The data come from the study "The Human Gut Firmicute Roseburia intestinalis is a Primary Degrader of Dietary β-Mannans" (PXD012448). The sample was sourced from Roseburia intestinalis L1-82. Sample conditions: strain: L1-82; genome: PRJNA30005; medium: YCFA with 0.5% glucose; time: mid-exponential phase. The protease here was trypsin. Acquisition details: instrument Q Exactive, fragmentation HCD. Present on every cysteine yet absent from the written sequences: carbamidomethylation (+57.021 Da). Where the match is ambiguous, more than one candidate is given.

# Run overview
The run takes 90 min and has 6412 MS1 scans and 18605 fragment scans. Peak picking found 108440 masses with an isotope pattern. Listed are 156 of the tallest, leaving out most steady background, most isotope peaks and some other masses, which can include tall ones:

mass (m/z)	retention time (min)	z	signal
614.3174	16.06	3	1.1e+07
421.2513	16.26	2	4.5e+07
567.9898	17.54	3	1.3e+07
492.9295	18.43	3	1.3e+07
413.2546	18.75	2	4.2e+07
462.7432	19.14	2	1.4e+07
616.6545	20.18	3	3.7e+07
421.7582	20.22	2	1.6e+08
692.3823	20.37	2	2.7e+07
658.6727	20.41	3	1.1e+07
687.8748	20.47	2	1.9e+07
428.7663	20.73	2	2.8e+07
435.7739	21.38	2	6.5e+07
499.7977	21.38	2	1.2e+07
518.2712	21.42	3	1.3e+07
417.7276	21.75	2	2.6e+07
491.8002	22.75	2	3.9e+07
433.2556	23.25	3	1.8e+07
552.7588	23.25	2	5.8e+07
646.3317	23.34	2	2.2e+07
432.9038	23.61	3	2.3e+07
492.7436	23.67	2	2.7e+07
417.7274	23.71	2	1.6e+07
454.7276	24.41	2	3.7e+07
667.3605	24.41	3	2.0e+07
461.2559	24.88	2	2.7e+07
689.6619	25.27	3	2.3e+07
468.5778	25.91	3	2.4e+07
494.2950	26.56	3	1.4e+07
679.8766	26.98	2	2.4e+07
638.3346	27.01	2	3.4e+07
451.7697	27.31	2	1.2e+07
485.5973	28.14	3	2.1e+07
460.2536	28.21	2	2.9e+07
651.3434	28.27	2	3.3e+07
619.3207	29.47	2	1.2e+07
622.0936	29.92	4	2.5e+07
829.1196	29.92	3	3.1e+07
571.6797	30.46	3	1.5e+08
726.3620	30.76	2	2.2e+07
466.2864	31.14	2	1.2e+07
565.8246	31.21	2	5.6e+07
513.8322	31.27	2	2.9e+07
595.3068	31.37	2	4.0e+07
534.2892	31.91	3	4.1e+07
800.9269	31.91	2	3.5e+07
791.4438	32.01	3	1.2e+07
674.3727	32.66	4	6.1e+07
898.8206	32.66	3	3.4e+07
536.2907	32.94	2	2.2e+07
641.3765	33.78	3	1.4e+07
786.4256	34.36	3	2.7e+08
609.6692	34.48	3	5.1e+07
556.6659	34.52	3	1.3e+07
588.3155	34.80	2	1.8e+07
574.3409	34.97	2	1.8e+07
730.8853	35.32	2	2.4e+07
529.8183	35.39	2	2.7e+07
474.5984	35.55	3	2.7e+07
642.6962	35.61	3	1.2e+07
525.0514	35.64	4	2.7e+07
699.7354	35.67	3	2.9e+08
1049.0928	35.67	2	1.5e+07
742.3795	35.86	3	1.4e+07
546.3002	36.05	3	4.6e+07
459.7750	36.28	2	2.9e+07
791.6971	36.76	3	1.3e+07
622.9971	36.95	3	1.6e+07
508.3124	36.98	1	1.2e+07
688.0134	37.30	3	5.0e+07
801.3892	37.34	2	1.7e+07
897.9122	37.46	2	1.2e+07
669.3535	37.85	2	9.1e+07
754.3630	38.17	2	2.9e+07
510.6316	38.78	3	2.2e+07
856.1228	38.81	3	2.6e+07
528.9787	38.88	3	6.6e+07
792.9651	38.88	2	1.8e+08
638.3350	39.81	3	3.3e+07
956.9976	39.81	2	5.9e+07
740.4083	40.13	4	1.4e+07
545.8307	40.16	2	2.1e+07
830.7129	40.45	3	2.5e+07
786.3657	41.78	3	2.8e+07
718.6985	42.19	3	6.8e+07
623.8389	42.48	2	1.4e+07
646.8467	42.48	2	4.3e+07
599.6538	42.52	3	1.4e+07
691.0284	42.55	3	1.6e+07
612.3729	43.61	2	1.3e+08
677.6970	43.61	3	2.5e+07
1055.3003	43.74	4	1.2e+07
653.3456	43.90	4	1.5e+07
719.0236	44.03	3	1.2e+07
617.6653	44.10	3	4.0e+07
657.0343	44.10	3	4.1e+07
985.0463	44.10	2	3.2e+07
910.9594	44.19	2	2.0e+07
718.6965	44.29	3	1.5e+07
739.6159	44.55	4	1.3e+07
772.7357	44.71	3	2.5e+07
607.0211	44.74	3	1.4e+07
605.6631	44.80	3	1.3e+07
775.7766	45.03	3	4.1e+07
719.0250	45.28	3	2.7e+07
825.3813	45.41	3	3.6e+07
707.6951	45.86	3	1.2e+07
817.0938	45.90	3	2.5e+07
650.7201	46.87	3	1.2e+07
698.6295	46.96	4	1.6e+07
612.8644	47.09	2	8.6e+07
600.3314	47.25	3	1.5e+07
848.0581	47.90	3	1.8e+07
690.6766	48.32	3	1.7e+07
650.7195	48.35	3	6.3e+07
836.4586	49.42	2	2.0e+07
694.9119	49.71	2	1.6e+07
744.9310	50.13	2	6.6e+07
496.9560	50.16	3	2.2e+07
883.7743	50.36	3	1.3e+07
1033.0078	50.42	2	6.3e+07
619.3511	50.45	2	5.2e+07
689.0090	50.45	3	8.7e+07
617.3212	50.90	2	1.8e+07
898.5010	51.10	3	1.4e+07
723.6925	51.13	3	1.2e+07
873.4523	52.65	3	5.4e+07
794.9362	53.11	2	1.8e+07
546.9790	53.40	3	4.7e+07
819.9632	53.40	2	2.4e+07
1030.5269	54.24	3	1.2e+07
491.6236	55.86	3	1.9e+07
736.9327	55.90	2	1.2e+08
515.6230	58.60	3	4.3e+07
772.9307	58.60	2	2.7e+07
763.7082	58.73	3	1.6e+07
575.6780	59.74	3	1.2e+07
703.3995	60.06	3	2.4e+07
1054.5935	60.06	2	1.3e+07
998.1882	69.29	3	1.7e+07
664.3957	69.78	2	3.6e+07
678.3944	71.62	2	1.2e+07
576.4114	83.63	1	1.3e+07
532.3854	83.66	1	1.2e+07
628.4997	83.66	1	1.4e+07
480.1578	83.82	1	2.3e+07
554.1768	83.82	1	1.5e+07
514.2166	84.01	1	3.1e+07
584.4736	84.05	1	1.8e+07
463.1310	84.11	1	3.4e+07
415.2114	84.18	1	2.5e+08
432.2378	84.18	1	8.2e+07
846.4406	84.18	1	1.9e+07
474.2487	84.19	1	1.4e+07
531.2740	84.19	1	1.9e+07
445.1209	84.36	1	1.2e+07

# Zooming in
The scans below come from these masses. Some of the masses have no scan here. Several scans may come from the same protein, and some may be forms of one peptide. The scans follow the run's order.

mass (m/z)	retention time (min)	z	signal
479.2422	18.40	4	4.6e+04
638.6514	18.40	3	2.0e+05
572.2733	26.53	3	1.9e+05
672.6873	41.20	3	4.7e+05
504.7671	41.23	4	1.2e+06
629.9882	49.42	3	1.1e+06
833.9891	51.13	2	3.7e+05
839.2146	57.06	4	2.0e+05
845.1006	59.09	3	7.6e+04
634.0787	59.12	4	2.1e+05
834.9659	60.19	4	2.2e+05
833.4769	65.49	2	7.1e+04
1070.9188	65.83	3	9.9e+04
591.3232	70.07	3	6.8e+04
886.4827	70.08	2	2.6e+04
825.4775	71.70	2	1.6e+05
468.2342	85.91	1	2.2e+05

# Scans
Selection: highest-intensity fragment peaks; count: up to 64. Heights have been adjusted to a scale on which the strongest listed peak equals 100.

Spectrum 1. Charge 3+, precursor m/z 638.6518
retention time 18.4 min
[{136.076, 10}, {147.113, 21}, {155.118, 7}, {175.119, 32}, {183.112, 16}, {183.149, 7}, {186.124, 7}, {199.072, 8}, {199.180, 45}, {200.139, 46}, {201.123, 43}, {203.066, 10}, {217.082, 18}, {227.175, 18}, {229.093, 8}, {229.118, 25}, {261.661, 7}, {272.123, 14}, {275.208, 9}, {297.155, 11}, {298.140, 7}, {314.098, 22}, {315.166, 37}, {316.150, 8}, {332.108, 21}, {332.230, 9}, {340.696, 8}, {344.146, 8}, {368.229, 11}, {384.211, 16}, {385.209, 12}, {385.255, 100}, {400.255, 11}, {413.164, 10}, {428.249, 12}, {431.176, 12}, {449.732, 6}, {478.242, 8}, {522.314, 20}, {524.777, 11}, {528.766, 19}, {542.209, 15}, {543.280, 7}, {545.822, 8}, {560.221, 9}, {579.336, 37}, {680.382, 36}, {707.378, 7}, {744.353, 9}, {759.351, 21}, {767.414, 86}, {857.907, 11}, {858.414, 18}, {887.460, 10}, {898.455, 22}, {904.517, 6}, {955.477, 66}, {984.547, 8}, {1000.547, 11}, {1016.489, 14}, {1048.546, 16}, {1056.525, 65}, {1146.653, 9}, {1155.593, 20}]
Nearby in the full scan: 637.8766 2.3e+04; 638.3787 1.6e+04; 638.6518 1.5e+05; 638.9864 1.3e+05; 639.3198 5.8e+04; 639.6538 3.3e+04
Candidate peptides: {"AKDIDSEVTGMSTGHPIR": "almost certain, 99%"}
Ion assignments: {"y1": 175.119, "b2-NH3": 183.112, "SE-H2O internal": 199.072, "b2": 200.139, "VT internal": 201.123, "DS internal": 203.066, "SE internal": 217.082, "DI internal": 229.118, "y4++": 261.661, "b3-H2O": 297.155, "b3-NH3": 298.140, "DSE-H2O internal": 314.098, "b3": 315.166, "IDS internal": 316.150, "DSE internal": 332.108, "y6++": 340.696, "DID internal": 344.146, "y3-NH3": 368.229, "y7++": 384.211, "y3": 385.255, "a4": 400.255, "b4": 428.249, "DIDS internal": 431.176, "y8++": 449.732, "y9++": 478.242, "y4": 522.314, "y10++": 528.766, "b5": 543.280, "y5": 579.336, "y6": 680.382, "b7": 759.351, "y7": 767.414, "y16++": 857.907, "b8": 858.414, "y8": 898.455, "y9": 955.477, "b10": 1016.489, "y10": 1056.525, "y11": 1155.593}

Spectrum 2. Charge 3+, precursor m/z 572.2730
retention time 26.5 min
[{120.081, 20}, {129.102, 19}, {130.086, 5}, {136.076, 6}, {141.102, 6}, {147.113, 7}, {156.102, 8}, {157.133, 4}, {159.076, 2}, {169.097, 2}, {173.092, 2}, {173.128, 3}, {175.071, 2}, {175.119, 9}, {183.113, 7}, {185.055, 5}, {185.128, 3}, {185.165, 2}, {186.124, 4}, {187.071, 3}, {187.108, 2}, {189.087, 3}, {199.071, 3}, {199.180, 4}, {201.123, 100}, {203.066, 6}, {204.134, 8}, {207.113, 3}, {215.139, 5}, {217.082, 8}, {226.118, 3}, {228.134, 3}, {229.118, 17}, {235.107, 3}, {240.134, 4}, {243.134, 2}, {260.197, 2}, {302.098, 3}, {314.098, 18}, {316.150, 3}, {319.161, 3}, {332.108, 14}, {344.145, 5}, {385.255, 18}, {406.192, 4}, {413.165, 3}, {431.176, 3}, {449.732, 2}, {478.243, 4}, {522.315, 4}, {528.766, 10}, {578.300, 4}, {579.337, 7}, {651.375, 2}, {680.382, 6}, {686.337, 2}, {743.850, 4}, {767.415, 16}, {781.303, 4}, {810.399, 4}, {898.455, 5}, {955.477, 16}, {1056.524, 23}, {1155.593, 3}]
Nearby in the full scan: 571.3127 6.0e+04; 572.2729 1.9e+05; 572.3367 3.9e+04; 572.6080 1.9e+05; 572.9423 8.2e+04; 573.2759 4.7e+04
Against scan 1, this peptide measures about 199.14 Da lighter. Recurring here: that scan's y7, y8, y8++, y9, y9++, y10, y10++ and y11. Moved by the same mass: that scan's b4 to 229.118 (b2 here), b5 to 344.145 (b3 here).
Candidate peptides: {"DIDSEVTGMSTGHPIR": "almost certain, 99%"}
Ion assignments: {"TG internal": 159.076, "DS-CO internal": 175.071, "y1": 175.119, "DS-H2O internal": 185.055, "ST internal": 189.087, "SE-H2O internal": 199.071, "a2": 201.123, "DS internal": 203.066, "SE internal": 217.082, "b2": 229.118, "DSE-H2O internal": 314.098, "a3": 316.150, "DSE internal": 332.108, "b3": 344.145, "y3": 385.255, "b4-H2O": 413.165, "b4": 431.176, "y8++": 449.732, "y9++": 478.243, "y4": 522.315, "y10++": 528.766, "y11++": 578.300, "y5": 579.337, "y6": 680.382, "y13++": 686.337, "y14++": 743.850, "y7": 767.415, "y8": 898.455, "y9": 955.477, "y10": 1056.524, "y11": 1155.593}

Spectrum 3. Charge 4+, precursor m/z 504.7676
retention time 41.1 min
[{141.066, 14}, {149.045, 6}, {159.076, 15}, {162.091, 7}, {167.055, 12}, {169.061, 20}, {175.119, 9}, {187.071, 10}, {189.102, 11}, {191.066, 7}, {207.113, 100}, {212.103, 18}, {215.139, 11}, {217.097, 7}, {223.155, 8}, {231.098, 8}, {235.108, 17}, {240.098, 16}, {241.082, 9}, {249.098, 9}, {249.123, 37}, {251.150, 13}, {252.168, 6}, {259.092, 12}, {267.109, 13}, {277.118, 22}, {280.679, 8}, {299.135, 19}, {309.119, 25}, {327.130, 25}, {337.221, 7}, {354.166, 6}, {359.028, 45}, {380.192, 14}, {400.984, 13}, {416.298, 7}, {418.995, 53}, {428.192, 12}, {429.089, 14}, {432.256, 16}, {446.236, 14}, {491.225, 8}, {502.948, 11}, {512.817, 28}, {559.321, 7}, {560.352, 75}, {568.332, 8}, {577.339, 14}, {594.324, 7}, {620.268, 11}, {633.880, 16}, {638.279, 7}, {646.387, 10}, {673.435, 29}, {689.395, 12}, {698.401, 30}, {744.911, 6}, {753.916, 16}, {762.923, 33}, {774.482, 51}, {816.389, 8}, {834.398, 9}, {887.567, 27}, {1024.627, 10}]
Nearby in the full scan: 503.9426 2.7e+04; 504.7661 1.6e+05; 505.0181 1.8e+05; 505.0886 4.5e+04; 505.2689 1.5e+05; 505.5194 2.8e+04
Candidate peptides: {"EGASFEELEHLTLGSLRK": "almost certain, 99%"}
Ion assignments: {"a2": 159.076, "b2-H2O": 169.061, "b2": 187.071, "SF-CO internal": 207.113, "LT internal": 215.139, "SF-H2O internal": 217.097, "HL-CO internal": 223.155, "EE-CO internal": 231.098, "SF internal": 235.108, "b3-H2O": 240.098, "EE-H2O internal": 241.082, "EH-H2O internal": 249.098, "FE-CO internal": 249.123, "HL internal": 251.150, "y4++": 252.168, "EE internal": 259.092, "EH internal": 267.109, "FE internal": 277.118, "y5++": 280.679, "b4-H2O": 327.130, "y6++": 337.221, "LEH internal": 380.192, "y3": 416.298, "y9++": 512.817, "y5": 560.352, "y10-H2O++": 568.332, "y10++": 577.339, "y11++": 633.880, "y6": 673.435, "y12-H2O++": 689.395, "y12++": 698.401, "y13-H2O++": 753.916, "y13++": 762.923, "y7": 774.482, "y8": 887.567, "y9": 1024.627}

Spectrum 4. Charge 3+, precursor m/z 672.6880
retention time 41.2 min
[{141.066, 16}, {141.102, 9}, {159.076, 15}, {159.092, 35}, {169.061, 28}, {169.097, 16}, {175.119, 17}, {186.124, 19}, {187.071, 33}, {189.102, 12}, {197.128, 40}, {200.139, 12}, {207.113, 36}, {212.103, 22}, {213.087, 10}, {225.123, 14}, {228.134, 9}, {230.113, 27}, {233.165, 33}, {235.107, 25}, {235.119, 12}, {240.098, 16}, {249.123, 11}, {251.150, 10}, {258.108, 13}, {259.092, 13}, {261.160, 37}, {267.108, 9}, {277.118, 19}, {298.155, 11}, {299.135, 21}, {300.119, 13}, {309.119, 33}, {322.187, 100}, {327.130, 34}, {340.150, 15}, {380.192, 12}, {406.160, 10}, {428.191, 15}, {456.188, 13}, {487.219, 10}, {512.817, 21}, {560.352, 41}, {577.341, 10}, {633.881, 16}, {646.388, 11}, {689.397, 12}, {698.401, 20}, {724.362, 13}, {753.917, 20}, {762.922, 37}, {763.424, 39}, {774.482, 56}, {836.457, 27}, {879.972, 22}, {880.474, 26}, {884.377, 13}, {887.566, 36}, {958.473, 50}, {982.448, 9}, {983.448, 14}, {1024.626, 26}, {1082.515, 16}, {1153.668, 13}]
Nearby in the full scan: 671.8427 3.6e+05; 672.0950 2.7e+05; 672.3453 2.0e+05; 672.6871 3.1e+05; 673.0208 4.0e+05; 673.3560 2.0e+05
Same neutral mass as scan 3, in a different charge state and at about the same time. Recurring here: scan 3's y7, y8, y9, y9++, y10++, y11++, y12++ and y13++.
Candidate peptides: {"EGASFEELEHLTLGSLRK": "almost certain, 99%"}
Ion assignments: {"a2": 159.076, "b2-H2O": 169.061, "b2": 187.071, "y3-NH3++": 200.139, "a3": 230.113, "b3-H2O": 240.098, "b3": 258.108, "b4-H2O": 327.130, "LEH internal": 380.192, "FEE internal": 406.160, "y9++": 512.817, "y5": 560.352, "y10++": 577.341, "y11++": 633.881, "y12-H2O++": 689.397, "y12++": 698.401, "y13-H2O++": 753.917, "y13++": 762.922, "y13++ iso1": 763.424, "y7": 774.482, "y14++": 836.457, "y15++": 879.972, "y15++ iso1": 880.474, "y8": 887.566, "y9": 1024.626, "y10": 1153.668}

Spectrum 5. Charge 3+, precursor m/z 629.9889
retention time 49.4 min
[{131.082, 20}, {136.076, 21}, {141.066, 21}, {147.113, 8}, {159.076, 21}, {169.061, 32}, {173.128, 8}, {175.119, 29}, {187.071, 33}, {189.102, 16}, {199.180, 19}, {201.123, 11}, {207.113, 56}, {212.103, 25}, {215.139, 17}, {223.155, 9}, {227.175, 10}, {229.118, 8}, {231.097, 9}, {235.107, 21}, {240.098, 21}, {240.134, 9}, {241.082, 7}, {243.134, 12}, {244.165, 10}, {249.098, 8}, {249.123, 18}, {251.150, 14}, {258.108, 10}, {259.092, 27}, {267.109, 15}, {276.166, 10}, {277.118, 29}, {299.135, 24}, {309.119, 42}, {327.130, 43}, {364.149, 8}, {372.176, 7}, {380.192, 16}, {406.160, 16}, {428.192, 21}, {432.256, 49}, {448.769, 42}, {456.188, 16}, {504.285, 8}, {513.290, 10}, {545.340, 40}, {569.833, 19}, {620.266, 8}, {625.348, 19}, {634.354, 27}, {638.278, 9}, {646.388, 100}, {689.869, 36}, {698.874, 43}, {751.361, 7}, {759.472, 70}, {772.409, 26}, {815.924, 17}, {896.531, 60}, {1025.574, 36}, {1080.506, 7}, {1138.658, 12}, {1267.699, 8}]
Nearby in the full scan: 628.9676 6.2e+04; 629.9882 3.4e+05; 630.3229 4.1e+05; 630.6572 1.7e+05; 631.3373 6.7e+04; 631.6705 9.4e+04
Relative to scan 3, the neutral mass is about 128.10 Da lighter. The peaks in common include that scan's b2. Moved by the same mass: scan 3's y5 to 432.256 (y4 here), y6 to 545.340 (y5 here), y7 to 646.388 (y6 here), y8 to 759.472 (y7 here), y9 to 896.531 (y8 here).
Candidate peptides: {"EGASFEELEHLTLGSLR": "almost certain, 99%"}
Ion assignments: {"a2": 159.076, "b2-H2O": 169.061, "SL-CO internal": 173.128, "y1": 175.119, "b2": 187.071, "SL internal": 201.123, "SF-CO internal": 207.113, "LT internal": 215.139, "HL-CO internal": 223.155, "EE-CO internal": 231.097, "SF internal": 235.107, "b3-H2O": 240.098, "EE-H2O internal": 241.082, "EL internal": 243.134, "EH-H2O internal": 249.098, "FE-CO internal": 249.123, "HL internal": 251.150, "b3": 258.108, "EE internal": 259.092, "EH internal": 267.109, "FE internal": 277.118, "b4-H2O": 327.130, "SFE internal": 364.149, "EEL internal": 372.176, "LEH internal": 380.192, "FEE internal": 406.160, "y4": 432.256, "y8++": 448.769, "y9-H2O++": 504.285, "y9++": 513.290, "y5": 545.340, "y10++": 569.833, "y11-H2O++": 625.348, "y11++": 634.354, "y6": 646.388, "y12-H2O++": 689.869, "y12++": 698.874, "y7": 759.472, "y13++": 772.409, "y14++": 815.924, "y8": 896.531, "y9": 1025.574, "y10": 1138.658, "y11": 1267.699}

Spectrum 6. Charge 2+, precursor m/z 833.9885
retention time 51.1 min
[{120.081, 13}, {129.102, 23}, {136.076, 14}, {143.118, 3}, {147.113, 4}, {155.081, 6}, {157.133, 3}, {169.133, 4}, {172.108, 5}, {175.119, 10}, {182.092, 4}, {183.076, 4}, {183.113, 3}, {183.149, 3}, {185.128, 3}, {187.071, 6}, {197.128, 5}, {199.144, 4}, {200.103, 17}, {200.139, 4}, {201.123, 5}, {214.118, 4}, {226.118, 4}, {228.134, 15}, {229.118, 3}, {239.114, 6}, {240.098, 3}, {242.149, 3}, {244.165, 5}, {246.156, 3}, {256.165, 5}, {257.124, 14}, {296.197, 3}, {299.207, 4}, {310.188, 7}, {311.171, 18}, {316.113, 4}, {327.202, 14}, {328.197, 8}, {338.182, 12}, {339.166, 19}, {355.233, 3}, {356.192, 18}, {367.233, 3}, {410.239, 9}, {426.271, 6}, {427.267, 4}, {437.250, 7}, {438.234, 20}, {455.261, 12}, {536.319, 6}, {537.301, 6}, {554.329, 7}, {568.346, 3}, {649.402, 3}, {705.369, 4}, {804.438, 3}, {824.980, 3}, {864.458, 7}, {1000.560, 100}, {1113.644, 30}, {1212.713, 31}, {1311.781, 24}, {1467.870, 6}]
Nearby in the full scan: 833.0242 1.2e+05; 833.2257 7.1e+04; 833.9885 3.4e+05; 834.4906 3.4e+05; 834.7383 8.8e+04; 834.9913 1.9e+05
Candidate peptides: {"QAGVVVIPVVASVAMAR": "almost certain, 99%"}
Ion assignments: {"PV-CO internal": 169.133, "a2": 172.108, "y1": 175.119, "b2-H2O": 182.092, "b2-NH3": 183.076, "PV internal": 197.128, "VV internal": 199.144, "b2": 200.103, "AGV internal": 228.134, "b3-H2O": 239.114, "b3-NH3": 240.098, "y2": 246.156, "GVV internal": 256.165, "b3": 257.124, "PVV internal": 296.197, "AGVV internal": 327.202, "a4": 328.197, "b4-H2O": 338.182, "b4-NH3": 339.166, "GVVV internal": 355.233, "b4": 356.192, "PVVA internal": 367.233, "a5": 427.267, "b5-H2O": 437.250, "b5-NH3": 438.234, "b5": 455.261, "b6-H2O": 536.319, "b6-NH3": 537.301, "b6": 554.329, "b7-H2O": 649.402, "y7": 705.369, "y8": 804.438, "prec-H2O++": 824.980, "y10": 1000.560, "y11": 1113.644, "y12": 1212.713, "y13": 1311.781, "y15": 1467.870}

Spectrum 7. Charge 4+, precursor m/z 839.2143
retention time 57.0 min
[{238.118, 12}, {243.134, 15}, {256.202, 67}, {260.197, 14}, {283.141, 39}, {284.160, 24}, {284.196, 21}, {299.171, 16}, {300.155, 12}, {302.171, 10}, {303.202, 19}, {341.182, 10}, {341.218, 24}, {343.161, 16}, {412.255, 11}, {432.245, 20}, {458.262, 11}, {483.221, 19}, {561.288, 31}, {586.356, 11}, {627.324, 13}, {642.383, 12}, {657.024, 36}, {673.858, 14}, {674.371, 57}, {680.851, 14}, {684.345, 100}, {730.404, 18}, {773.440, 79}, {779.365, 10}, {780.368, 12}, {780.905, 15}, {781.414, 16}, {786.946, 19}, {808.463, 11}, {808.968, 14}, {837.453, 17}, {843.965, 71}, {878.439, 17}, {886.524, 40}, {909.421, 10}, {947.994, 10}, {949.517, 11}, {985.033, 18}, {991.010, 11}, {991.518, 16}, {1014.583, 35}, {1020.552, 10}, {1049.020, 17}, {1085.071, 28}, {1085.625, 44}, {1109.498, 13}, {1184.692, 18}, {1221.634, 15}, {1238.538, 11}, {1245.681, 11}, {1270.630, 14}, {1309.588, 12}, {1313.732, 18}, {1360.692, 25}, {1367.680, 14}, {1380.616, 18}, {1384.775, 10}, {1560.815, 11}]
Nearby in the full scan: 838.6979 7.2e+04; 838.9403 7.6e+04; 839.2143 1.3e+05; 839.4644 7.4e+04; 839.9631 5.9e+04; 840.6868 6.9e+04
Candidate peptides: {"KLTDKPFGVNVM(ox)LLNPNAAEVAQIVIEEGVK as its M+1 isotope": "almost certain, 99%"}
Ion assignments: {"IE internal": 243.134, "PNA internal": 283.141, "VAQ internal": 299.171, "AEV internal": 300.155, "y3": 303.202, "DKP internal": 341.182, "LLN internal": 341.218, "VAQI internal": 412.255, "y4": 432.245, "b4": 458.262, "PNAAE internal": 483.221, "y5": 561.288, "b5": 586.356, "b18+++": 657.024, "b12++": 673.858, "y6": 674.371, "b13++": 730.404, "y7": 773.440, "b14++": 786.946, "b15++": 843.965, "y8": 886.524, "b17++": 949.517, "b18++": 985.033, "y9": 1014.583, "b19++": 1020.552, "b20++": 1085.071, "y10": 1085.625, "y11": 1184.692, "y12": 1313.732, "y13": 1384.775}

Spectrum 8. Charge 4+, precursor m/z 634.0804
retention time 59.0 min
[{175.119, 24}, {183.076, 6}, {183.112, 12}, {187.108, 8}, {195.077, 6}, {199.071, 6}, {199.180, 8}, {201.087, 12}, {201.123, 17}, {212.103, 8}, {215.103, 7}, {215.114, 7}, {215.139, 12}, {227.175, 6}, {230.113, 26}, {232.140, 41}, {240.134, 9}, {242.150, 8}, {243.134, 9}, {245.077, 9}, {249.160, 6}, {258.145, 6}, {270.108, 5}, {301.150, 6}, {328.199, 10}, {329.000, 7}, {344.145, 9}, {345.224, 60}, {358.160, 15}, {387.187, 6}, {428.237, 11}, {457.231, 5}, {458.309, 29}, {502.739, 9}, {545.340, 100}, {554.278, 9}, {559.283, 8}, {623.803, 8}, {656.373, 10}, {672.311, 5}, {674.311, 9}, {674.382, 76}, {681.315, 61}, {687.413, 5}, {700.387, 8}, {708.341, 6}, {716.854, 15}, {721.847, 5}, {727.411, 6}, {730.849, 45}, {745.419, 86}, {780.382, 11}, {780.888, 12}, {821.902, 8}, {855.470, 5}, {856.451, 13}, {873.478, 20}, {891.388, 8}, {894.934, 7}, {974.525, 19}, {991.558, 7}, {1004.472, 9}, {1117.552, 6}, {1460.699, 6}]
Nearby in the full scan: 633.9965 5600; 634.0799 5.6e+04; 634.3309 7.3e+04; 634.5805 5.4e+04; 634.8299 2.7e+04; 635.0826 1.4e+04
Candidate peptides: {"KEESCKEIIEDVVTQAESLLGR": "almost certain, 99%"}
Ion assignments: {"y1": 175.119, "AE-H2O internal": 183.076, "VT-H2O internal": 183.112, "DV-CO internal": 187.108, "II-CO internal": 199.180, "AE internal": 201.087, "VT internal": 201.123, "TQ-H2O internal": 212.103, "DV internal": 215.103, "y2-NH3": 215.114, "EI-CO internal": 215.139, "II internal": 227.175, "TQ internal": 230.113, "y2": 232.140, "b2-H2O": 240.134, "EI internal": 243.134, "ED internal": 245.077, "b2": 258.145, "TQA internal": 301.150, "y3-NH3": 328.199, "EDV internal": 344.145, "y3": 345.224, "IED internal": 358.160, "b3": 387.187, "y8-H2O++": 428.237, "IEDV internal": 457.231, "y4": 458.309, "b8++": 502.739, "y5": 545.340, "b14+++": 554.278, "b9++": 559.283, "b10++": 623.803, "y6-H2O": 656.373, "b11-H2O++": 672.311, "y6": 674.382, "b11++": 681.315, "b12-H2O++": 721.847, "y7-H2O": 727.411, "b12++": 730.849, "y7": 745.419, "b13++": 780.382, "b13++ iso1": 780.888, "b14-H2O++": 821.902, "y8-H2O": 855.470, "y8-NH3": 856.451, "y8": 873.478, "b7": 891.388, "b15++": 894.934, "y9": 974.525, "b8": 1004.472, "b9": 1117.552, "b12": 1460.699}

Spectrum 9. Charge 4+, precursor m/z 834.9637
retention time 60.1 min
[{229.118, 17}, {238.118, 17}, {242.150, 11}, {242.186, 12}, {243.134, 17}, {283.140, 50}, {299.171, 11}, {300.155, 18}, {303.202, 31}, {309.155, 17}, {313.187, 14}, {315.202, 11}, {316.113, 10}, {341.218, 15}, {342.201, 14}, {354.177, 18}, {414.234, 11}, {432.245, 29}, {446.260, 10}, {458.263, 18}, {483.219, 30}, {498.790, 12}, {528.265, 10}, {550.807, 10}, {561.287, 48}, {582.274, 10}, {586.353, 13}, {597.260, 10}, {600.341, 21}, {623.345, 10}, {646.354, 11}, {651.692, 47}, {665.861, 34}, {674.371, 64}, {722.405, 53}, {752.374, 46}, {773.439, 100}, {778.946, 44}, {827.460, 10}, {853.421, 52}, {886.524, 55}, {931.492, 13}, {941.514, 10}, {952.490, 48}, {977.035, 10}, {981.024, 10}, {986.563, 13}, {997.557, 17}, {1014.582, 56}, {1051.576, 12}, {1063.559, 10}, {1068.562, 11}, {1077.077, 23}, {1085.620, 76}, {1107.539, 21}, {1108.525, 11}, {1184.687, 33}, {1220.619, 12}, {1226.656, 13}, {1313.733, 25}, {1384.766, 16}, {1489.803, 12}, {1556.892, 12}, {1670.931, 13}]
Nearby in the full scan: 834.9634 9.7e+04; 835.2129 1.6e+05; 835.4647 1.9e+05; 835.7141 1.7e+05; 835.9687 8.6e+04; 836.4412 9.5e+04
Candidate peptides: {"KLTDKPFGVNVMLLNPNAAEVAQIVIEEGVK": "almost certain, 99%"}
Ion assignments: {"EV internal": 229.118, "QI internal": 242.150, "b2": 242.186, "IE internal": 243.134, "PNA internal": 283.140, "VAQ internal": 299.171, "AEV internal": 300.155, "y3": 303.202, "VNV internal": 313.187, "EEG internal": 316.113, "LLN internal": 341.218, "VIE internal": 342.201, "PNAA internal": 354.177, "y4-H2O": 414.234, "y4": 432.245, "b4": 458.263, "PNAAE internal": 483.219, "y9-H2O++": 498.790, "b10++": 550.807, "y5": 561.287, "b5": 586.353, "b11++": 600.341, "b18+++": 651.692, "b12++": 665.861, "y6": 674.371, "b13++": 722.405, "y7": 773.439, "b14++": 778.946, "b15-NH3++": 827.460, "y8": 886.524, "b17++": 941.514, "b18++": 977.035, "b9": 986.563, "y9-NH3": 997.557, "y9": 1014.582, "b20-NH3++": 1068.562, "b20++": 1077.077, "y10": 1085.620, "y11": 1184.687, "y12": 1313.733, "y13": 1384.766, "b14": 1556.892, "b15": 1670.931}

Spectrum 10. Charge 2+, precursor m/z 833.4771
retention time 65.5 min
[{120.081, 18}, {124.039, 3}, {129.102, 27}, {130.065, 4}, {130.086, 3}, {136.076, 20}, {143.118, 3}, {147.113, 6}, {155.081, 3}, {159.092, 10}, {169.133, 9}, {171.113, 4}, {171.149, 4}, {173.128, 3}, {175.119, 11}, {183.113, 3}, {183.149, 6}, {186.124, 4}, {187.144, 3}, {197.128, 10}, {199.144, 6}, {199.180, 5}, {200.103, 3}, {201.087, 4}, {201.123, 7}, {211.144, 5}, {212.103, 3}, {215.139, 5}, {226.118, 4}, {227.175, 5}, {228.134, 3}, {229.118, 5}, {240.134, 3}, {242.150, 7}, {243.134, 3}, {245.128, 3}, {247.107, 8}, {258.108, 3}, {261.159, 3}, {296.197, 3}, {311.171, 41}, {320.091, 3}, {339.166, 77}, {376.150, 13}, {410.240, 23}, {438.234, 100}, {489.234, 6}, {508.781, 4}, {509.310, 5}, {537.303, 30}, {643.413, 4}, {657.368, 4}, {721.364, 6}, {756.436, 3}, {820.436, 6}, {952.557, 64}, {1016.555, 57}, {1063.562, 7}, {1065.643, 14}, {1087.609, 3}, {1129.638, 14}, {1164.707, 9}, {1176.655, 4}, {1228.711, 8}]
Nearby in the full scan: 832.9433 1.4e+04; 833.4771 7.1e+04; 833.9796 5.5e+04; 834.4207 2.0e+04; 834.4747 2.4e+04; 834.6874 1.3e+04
Candidate peptides: {"(pyro)-QAGVVVIPVVASVAM(ox)AR": "highly likely, 90%"}
Ion assignments: {"VA-CO internal": 143.118, "a2": 155.081, "PV-CO internal": 169.133, "VA internal": 171.113, "VV-CO internal": 171.149, "y1": 175.119, "IP-CO internal": 183.149, "PV internal": 197.128, "VV internal": 199.144, "IP internal": 211.144, "a3": 212.103, "AGV internal": 228.134, "PVV internal": 296.197, "a4": 311.171, "b4": 339.166, "a5": 410.240, "b5": 438.234, "y10++": 508.781, "a6": 509.310, "b6": 537.303, "y7-CH4SO": 657.368, "y7": 721.364, "y8-CH4SO": 756.436, "y8": 820.436, "y10-CH4SO": 952.557, "y10": 1016.555, "y11-CH4SO": 1065.643, "y11": 1129.638, "y12-CH4SO": 1164.707, "y12": 1228.711}

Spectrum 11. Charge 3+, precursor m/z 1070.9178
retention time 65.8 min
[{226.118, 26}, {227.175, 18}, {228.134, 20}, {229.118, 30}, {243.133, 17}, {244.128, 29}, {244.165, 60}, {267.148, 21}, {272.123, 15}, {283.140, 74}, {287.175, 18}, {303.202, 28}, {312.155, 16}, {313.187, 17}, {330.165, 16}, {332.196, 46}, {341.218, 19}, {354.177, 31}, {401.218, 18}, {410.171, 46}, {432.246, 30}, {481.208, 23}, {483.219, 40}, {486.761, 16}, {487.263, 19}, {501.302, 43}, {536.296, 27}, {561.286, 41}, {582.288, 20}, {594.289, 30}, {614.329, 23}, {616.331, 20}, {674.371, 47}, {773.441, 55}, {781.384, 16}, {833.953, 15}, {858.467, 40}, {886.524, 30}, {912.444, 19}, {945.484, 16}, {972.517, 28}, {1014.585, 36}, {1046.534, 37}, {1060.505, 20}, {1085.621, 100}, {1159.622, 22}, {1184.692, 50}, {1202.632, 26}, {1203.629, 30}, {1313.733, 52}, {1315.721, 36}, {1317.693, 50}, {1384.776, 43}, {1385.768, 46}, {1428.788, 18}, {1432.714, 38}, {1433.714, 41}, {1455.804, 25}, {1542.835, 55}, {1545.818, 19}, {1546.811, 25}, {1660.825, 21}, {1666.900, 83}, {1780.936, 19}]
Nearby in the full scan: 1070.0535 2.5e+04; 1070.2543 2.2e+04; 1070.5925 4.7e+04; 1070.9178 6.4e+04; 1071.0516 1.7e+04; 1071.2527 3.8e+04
Candidate peptides: {"LTDKPFGVNVMLLNPNAAEVAQIVIEEGVK as its M+2 isotope": "almost certain, 98%"}
Ion assignments: {"LL internal": 227.175, "LN internal": 228.134, "EV internal": 229.118, "IE internal": 243.133, "DK internal": 244.128, "AAE internal": 272.123, "PNA internal": 283.140, "y3": 303.202, "b3-H2O": 312.155, "VNV internal": 313.187, "b3": 330.165, "LLN internal": 341.218, "PNAA internal": 354.177, "PFGV internal": 401.218, "y4": 432.246, "PNAAE internal": 483.219, "b9++": 486.761, "b9++ iso1": 487.263, "b10++": 536.296, "y5": 561.286, "PNAAEV internal": 582.288, "PFGVNV internal": 614.329, "y6": 674.371, "y7": 773.441, "y16++": 833.953, "b8": 858.467, "y8": 886.524, "b9": 972.517, "y9": 1014.585, "y10": 1085.621, "y11": 1184.692, "b11": 1202.632, "b11 iso1": 1203.629, "y12": 1313.733, "b12": 1315.721, "y13": 1384.776, "y13 iso1": 1385.768, "b13": 1428.788, "y14": 1455.804, "b14": 1542.835, "y16": 1666.900, "y17": 1780.936}

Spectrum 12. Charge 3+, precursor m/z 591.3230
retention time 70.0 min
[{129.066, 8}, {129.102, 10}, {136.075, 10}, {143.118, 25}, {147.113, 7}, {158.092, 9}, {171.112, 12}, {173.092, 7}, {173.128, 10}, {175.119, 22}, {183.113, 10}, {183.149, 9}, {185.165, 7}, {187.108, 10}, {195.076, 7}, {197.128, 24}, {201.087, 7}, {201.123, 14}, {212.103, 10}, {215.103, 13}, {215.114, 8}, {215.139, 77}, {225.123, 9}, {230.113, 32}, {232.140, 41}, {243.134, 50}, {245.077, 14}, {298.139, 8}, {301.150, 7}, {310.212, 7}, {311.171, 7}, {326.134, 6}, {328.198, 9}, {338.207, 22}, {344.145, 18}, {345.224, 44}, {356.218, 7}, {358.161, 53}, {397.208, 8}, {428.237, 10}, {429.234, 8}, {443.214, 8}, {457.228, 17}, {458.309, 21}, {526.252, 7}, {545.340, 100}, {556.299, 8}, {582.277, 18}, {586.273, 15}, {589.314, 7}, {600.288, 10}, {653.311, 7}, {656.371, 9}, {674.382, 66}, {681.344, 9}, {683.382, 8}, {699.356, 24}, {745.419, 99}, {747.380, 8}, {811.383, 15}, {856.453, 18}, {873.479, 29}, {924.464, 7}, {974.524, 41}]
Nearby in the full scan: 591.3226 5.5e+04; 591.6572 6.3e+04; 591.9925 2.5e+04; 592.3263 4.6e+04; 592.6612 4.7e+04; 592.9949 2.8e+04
Against scan 8, this peptide measures about 761.35 Da lighter. Recurring here: scan 8's y2, y3, y4, y5, y6, y7, y8 and y9. Moved by the same mass: that scan's b8 to 243.134 (b2 here), b12 to 699.356 (b6 here).
Candidate peptides: {"EIIEDVVTQAESLLGR": "almost certain, 99%"}
Ion assignments: {"LG-CO internal": 143.118, "y1-NH3": 158.092, "LG internal": 171.112, "AE-CO internal": 173.092, "VT-CO internal": 173.128, "y1": 175.119, "VT-H2O internal": 183.113, "DV-CO internal": 187.108, "AE internal": 201.087, "VT internal": 201.123, "TQ-H2O internal": 212.103, "DV internal": 215.103, "y2-NH3": 215.114, "a2": 215.139, "b2-H2O": 225.123, "TQ internal": 230.113, "y2": 232.140, "b2": 243.134, "ED internal": 245.077, "TQA internal": 301.150, "EDV-H2O internal": 326.134, "y3-NH3": 328.198, "b3-H2O": 338.207, "EDV internal": 344.145, "y3": 345.224, "b3": 356.218, "IED internal": 358.161, "y8-H2O++": 428.237, "EDVV internal": 443.214, "IEDV internal": 457.228, "y4": 458.309, "y5": 545.340, "b5-H2O": 582.277, "b5": 600.288, "y6-H2O": 656.371, "y6": 674.382, "b6-H2O": 681.344, "b6": 699.356, "y7": 745.419, "y8-NH3": 856.453, "y8": 873.479, "y9": 974.524}

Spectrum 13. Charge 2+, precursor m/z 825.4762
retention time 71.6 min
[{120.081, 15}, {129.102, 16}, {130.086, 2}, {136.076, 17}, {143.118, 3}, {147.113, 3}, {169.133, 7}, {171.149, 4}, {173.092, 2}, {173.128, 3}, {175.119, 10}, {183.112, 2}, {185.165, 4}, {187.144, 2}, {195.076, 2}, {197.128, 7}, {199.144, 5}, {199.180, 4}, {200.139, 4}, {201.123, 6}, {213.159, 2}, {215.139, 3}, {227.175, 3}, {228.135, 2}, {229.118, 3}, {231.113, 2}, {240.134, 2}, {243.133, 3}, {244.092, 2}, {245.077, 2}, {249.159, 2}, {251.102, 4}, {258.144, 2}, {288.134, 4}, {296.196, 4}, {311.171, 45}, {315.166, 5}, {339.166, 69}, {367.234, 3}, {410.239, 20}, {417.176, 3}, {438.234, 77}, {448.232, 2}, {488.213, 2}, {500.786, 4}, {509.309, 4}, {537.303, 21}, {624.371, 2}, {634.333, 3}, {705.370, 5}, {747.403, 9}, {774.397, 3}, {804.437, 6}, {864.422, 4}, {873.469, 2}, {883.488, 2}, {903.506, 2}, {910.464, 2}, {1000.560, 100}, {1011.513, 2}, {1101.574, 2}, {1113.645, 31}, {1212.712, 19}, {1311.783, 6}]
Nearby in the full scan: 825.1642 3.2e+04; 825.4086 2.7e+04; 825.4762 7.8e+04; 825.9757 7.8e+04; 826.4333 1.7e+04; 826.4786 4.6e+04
Relative to scan 10, the neutral mass is about 16.00 Da lighter. Shared peaks include that scan's b4, b5, b6 and y1. Shifted by that mass, divided by the ion's charge: that scan's y7 to 705.370, y8 to 804.437, y10 to 1000.560, y10++ to 500.786, y11 to 1113.645.
Candidate peptides: {"(pyro)-QAGVVVIPVVASVAMAR": "almost certain, 99%"}
Ion assignments: {"PV-CO internal": 169.133, "VV-CO internal": 171.149, "y1": 175.119, "VI-CO internal": 185.165, "PV internal": 197.128, "VV internal": 199.144, "VI internal": 213.159, "AGV internal": 228.135, "VAS-H2O internal": 240.134, "VAS internal": 258.144, "PVV internal": 296.196, "a4": 311.171, "b4": 339.166, "PVVA internal": 367.234, "a5": 410.239, "b5": 438.234, "y4": 448.232, "y10++": 500.786, "a6": 509.309, "b6": 537.303, "y6": 634.333, "y7": 705.370, "y8": 804.437, "y9": 903.506, "y10": 1000.560, "y11": 1113.645, "y12": 1212.712, "y13": 1311.783}

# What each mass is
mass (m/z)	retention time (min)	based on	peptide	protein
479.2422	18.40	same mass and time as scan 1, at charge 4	AKDIDSEVTGMSTGHPIR	Probable nitronate monooxygenase (C7G5L2)
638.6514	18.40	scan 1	AKDIDSEVTGMSTGHPIR	Probable nitronate monooxygenase (C7G5L2)
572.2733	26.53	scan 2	DIDSEVTGMSTGHPIR	Probable nitronate monooxygenase (C7G5L2)
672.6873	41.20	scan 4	EGASFEELEHLTLGSLRK	Probable nitronate monooxygenase (C7G5L2)
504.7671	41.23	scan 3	EGASFEELEHLTLGSLRK	Probable nitronate monooxygenase (C7G5L2)
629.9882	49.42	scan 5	EGASFEELEHLTLGSLR	Probable nitronate monooxygenase (C7G5L2)
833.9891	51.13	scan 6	QAGVVVIPVVASVAMAR	Probable nitronate monooxygenase (C7G5L2)
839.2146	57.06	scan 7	KLTDKPFGVNVM(ox)LLNPNAAEVAQIVIEEGVK as its M+1 isotope	Probable nitronate monooxygenase (C7G5L2)
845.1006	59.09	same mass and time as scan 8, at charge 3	KEESCKEIIEDVVTQAESLLGR	Probable nitronate monooxygenase (C7G5L2)
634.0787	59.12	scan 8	KEESCKEIIEDVVTQAESLLGR	Probable nitronate monooxygenase (C7G5L2)
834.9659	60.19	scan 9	KLTDKPFGVNVMLLNPNAAEVAQIVIEEGVK	Probable nitronate monooxygenase (C7G5L2)
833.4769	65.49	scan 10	(pyro)-QAGVVVIPVVASVAM(ox)AR	Probable nitronate monooxygenase (C7G5L2)
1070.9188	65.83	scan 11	LTDKPFGVNVMLLNPNAAEVAQIVIEEGVK as its M+2 isotope	Probable nitronate monooxygenase (C7G5L2)
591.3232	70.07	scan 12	EIIEDVVTQAESLLGR	Probable nitronate monooxygenase (C7G5L2)
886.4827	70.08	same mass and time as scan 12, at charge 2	EIIEDVVTQAESLLGR	Probable nitronate monooxygenase (C7G5L2)
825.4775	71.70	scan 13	(pyro)-QAGVVVIPVVASVAMAR	Probable nitronate monooxygenase (C7G5L2)
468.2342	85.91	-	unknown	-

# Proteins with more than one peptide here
- Scans 1, 2, 3, 4, 5, 6, 7, 8, 9, 10, 11, 12 and 13: 9 peptides of Probable nitronate monooxygenase (RIL182_00326, C7G5L2). These scans cover residues 60-90, 108-124, 213-230, 246-263 and 286-307 of its 307 residues.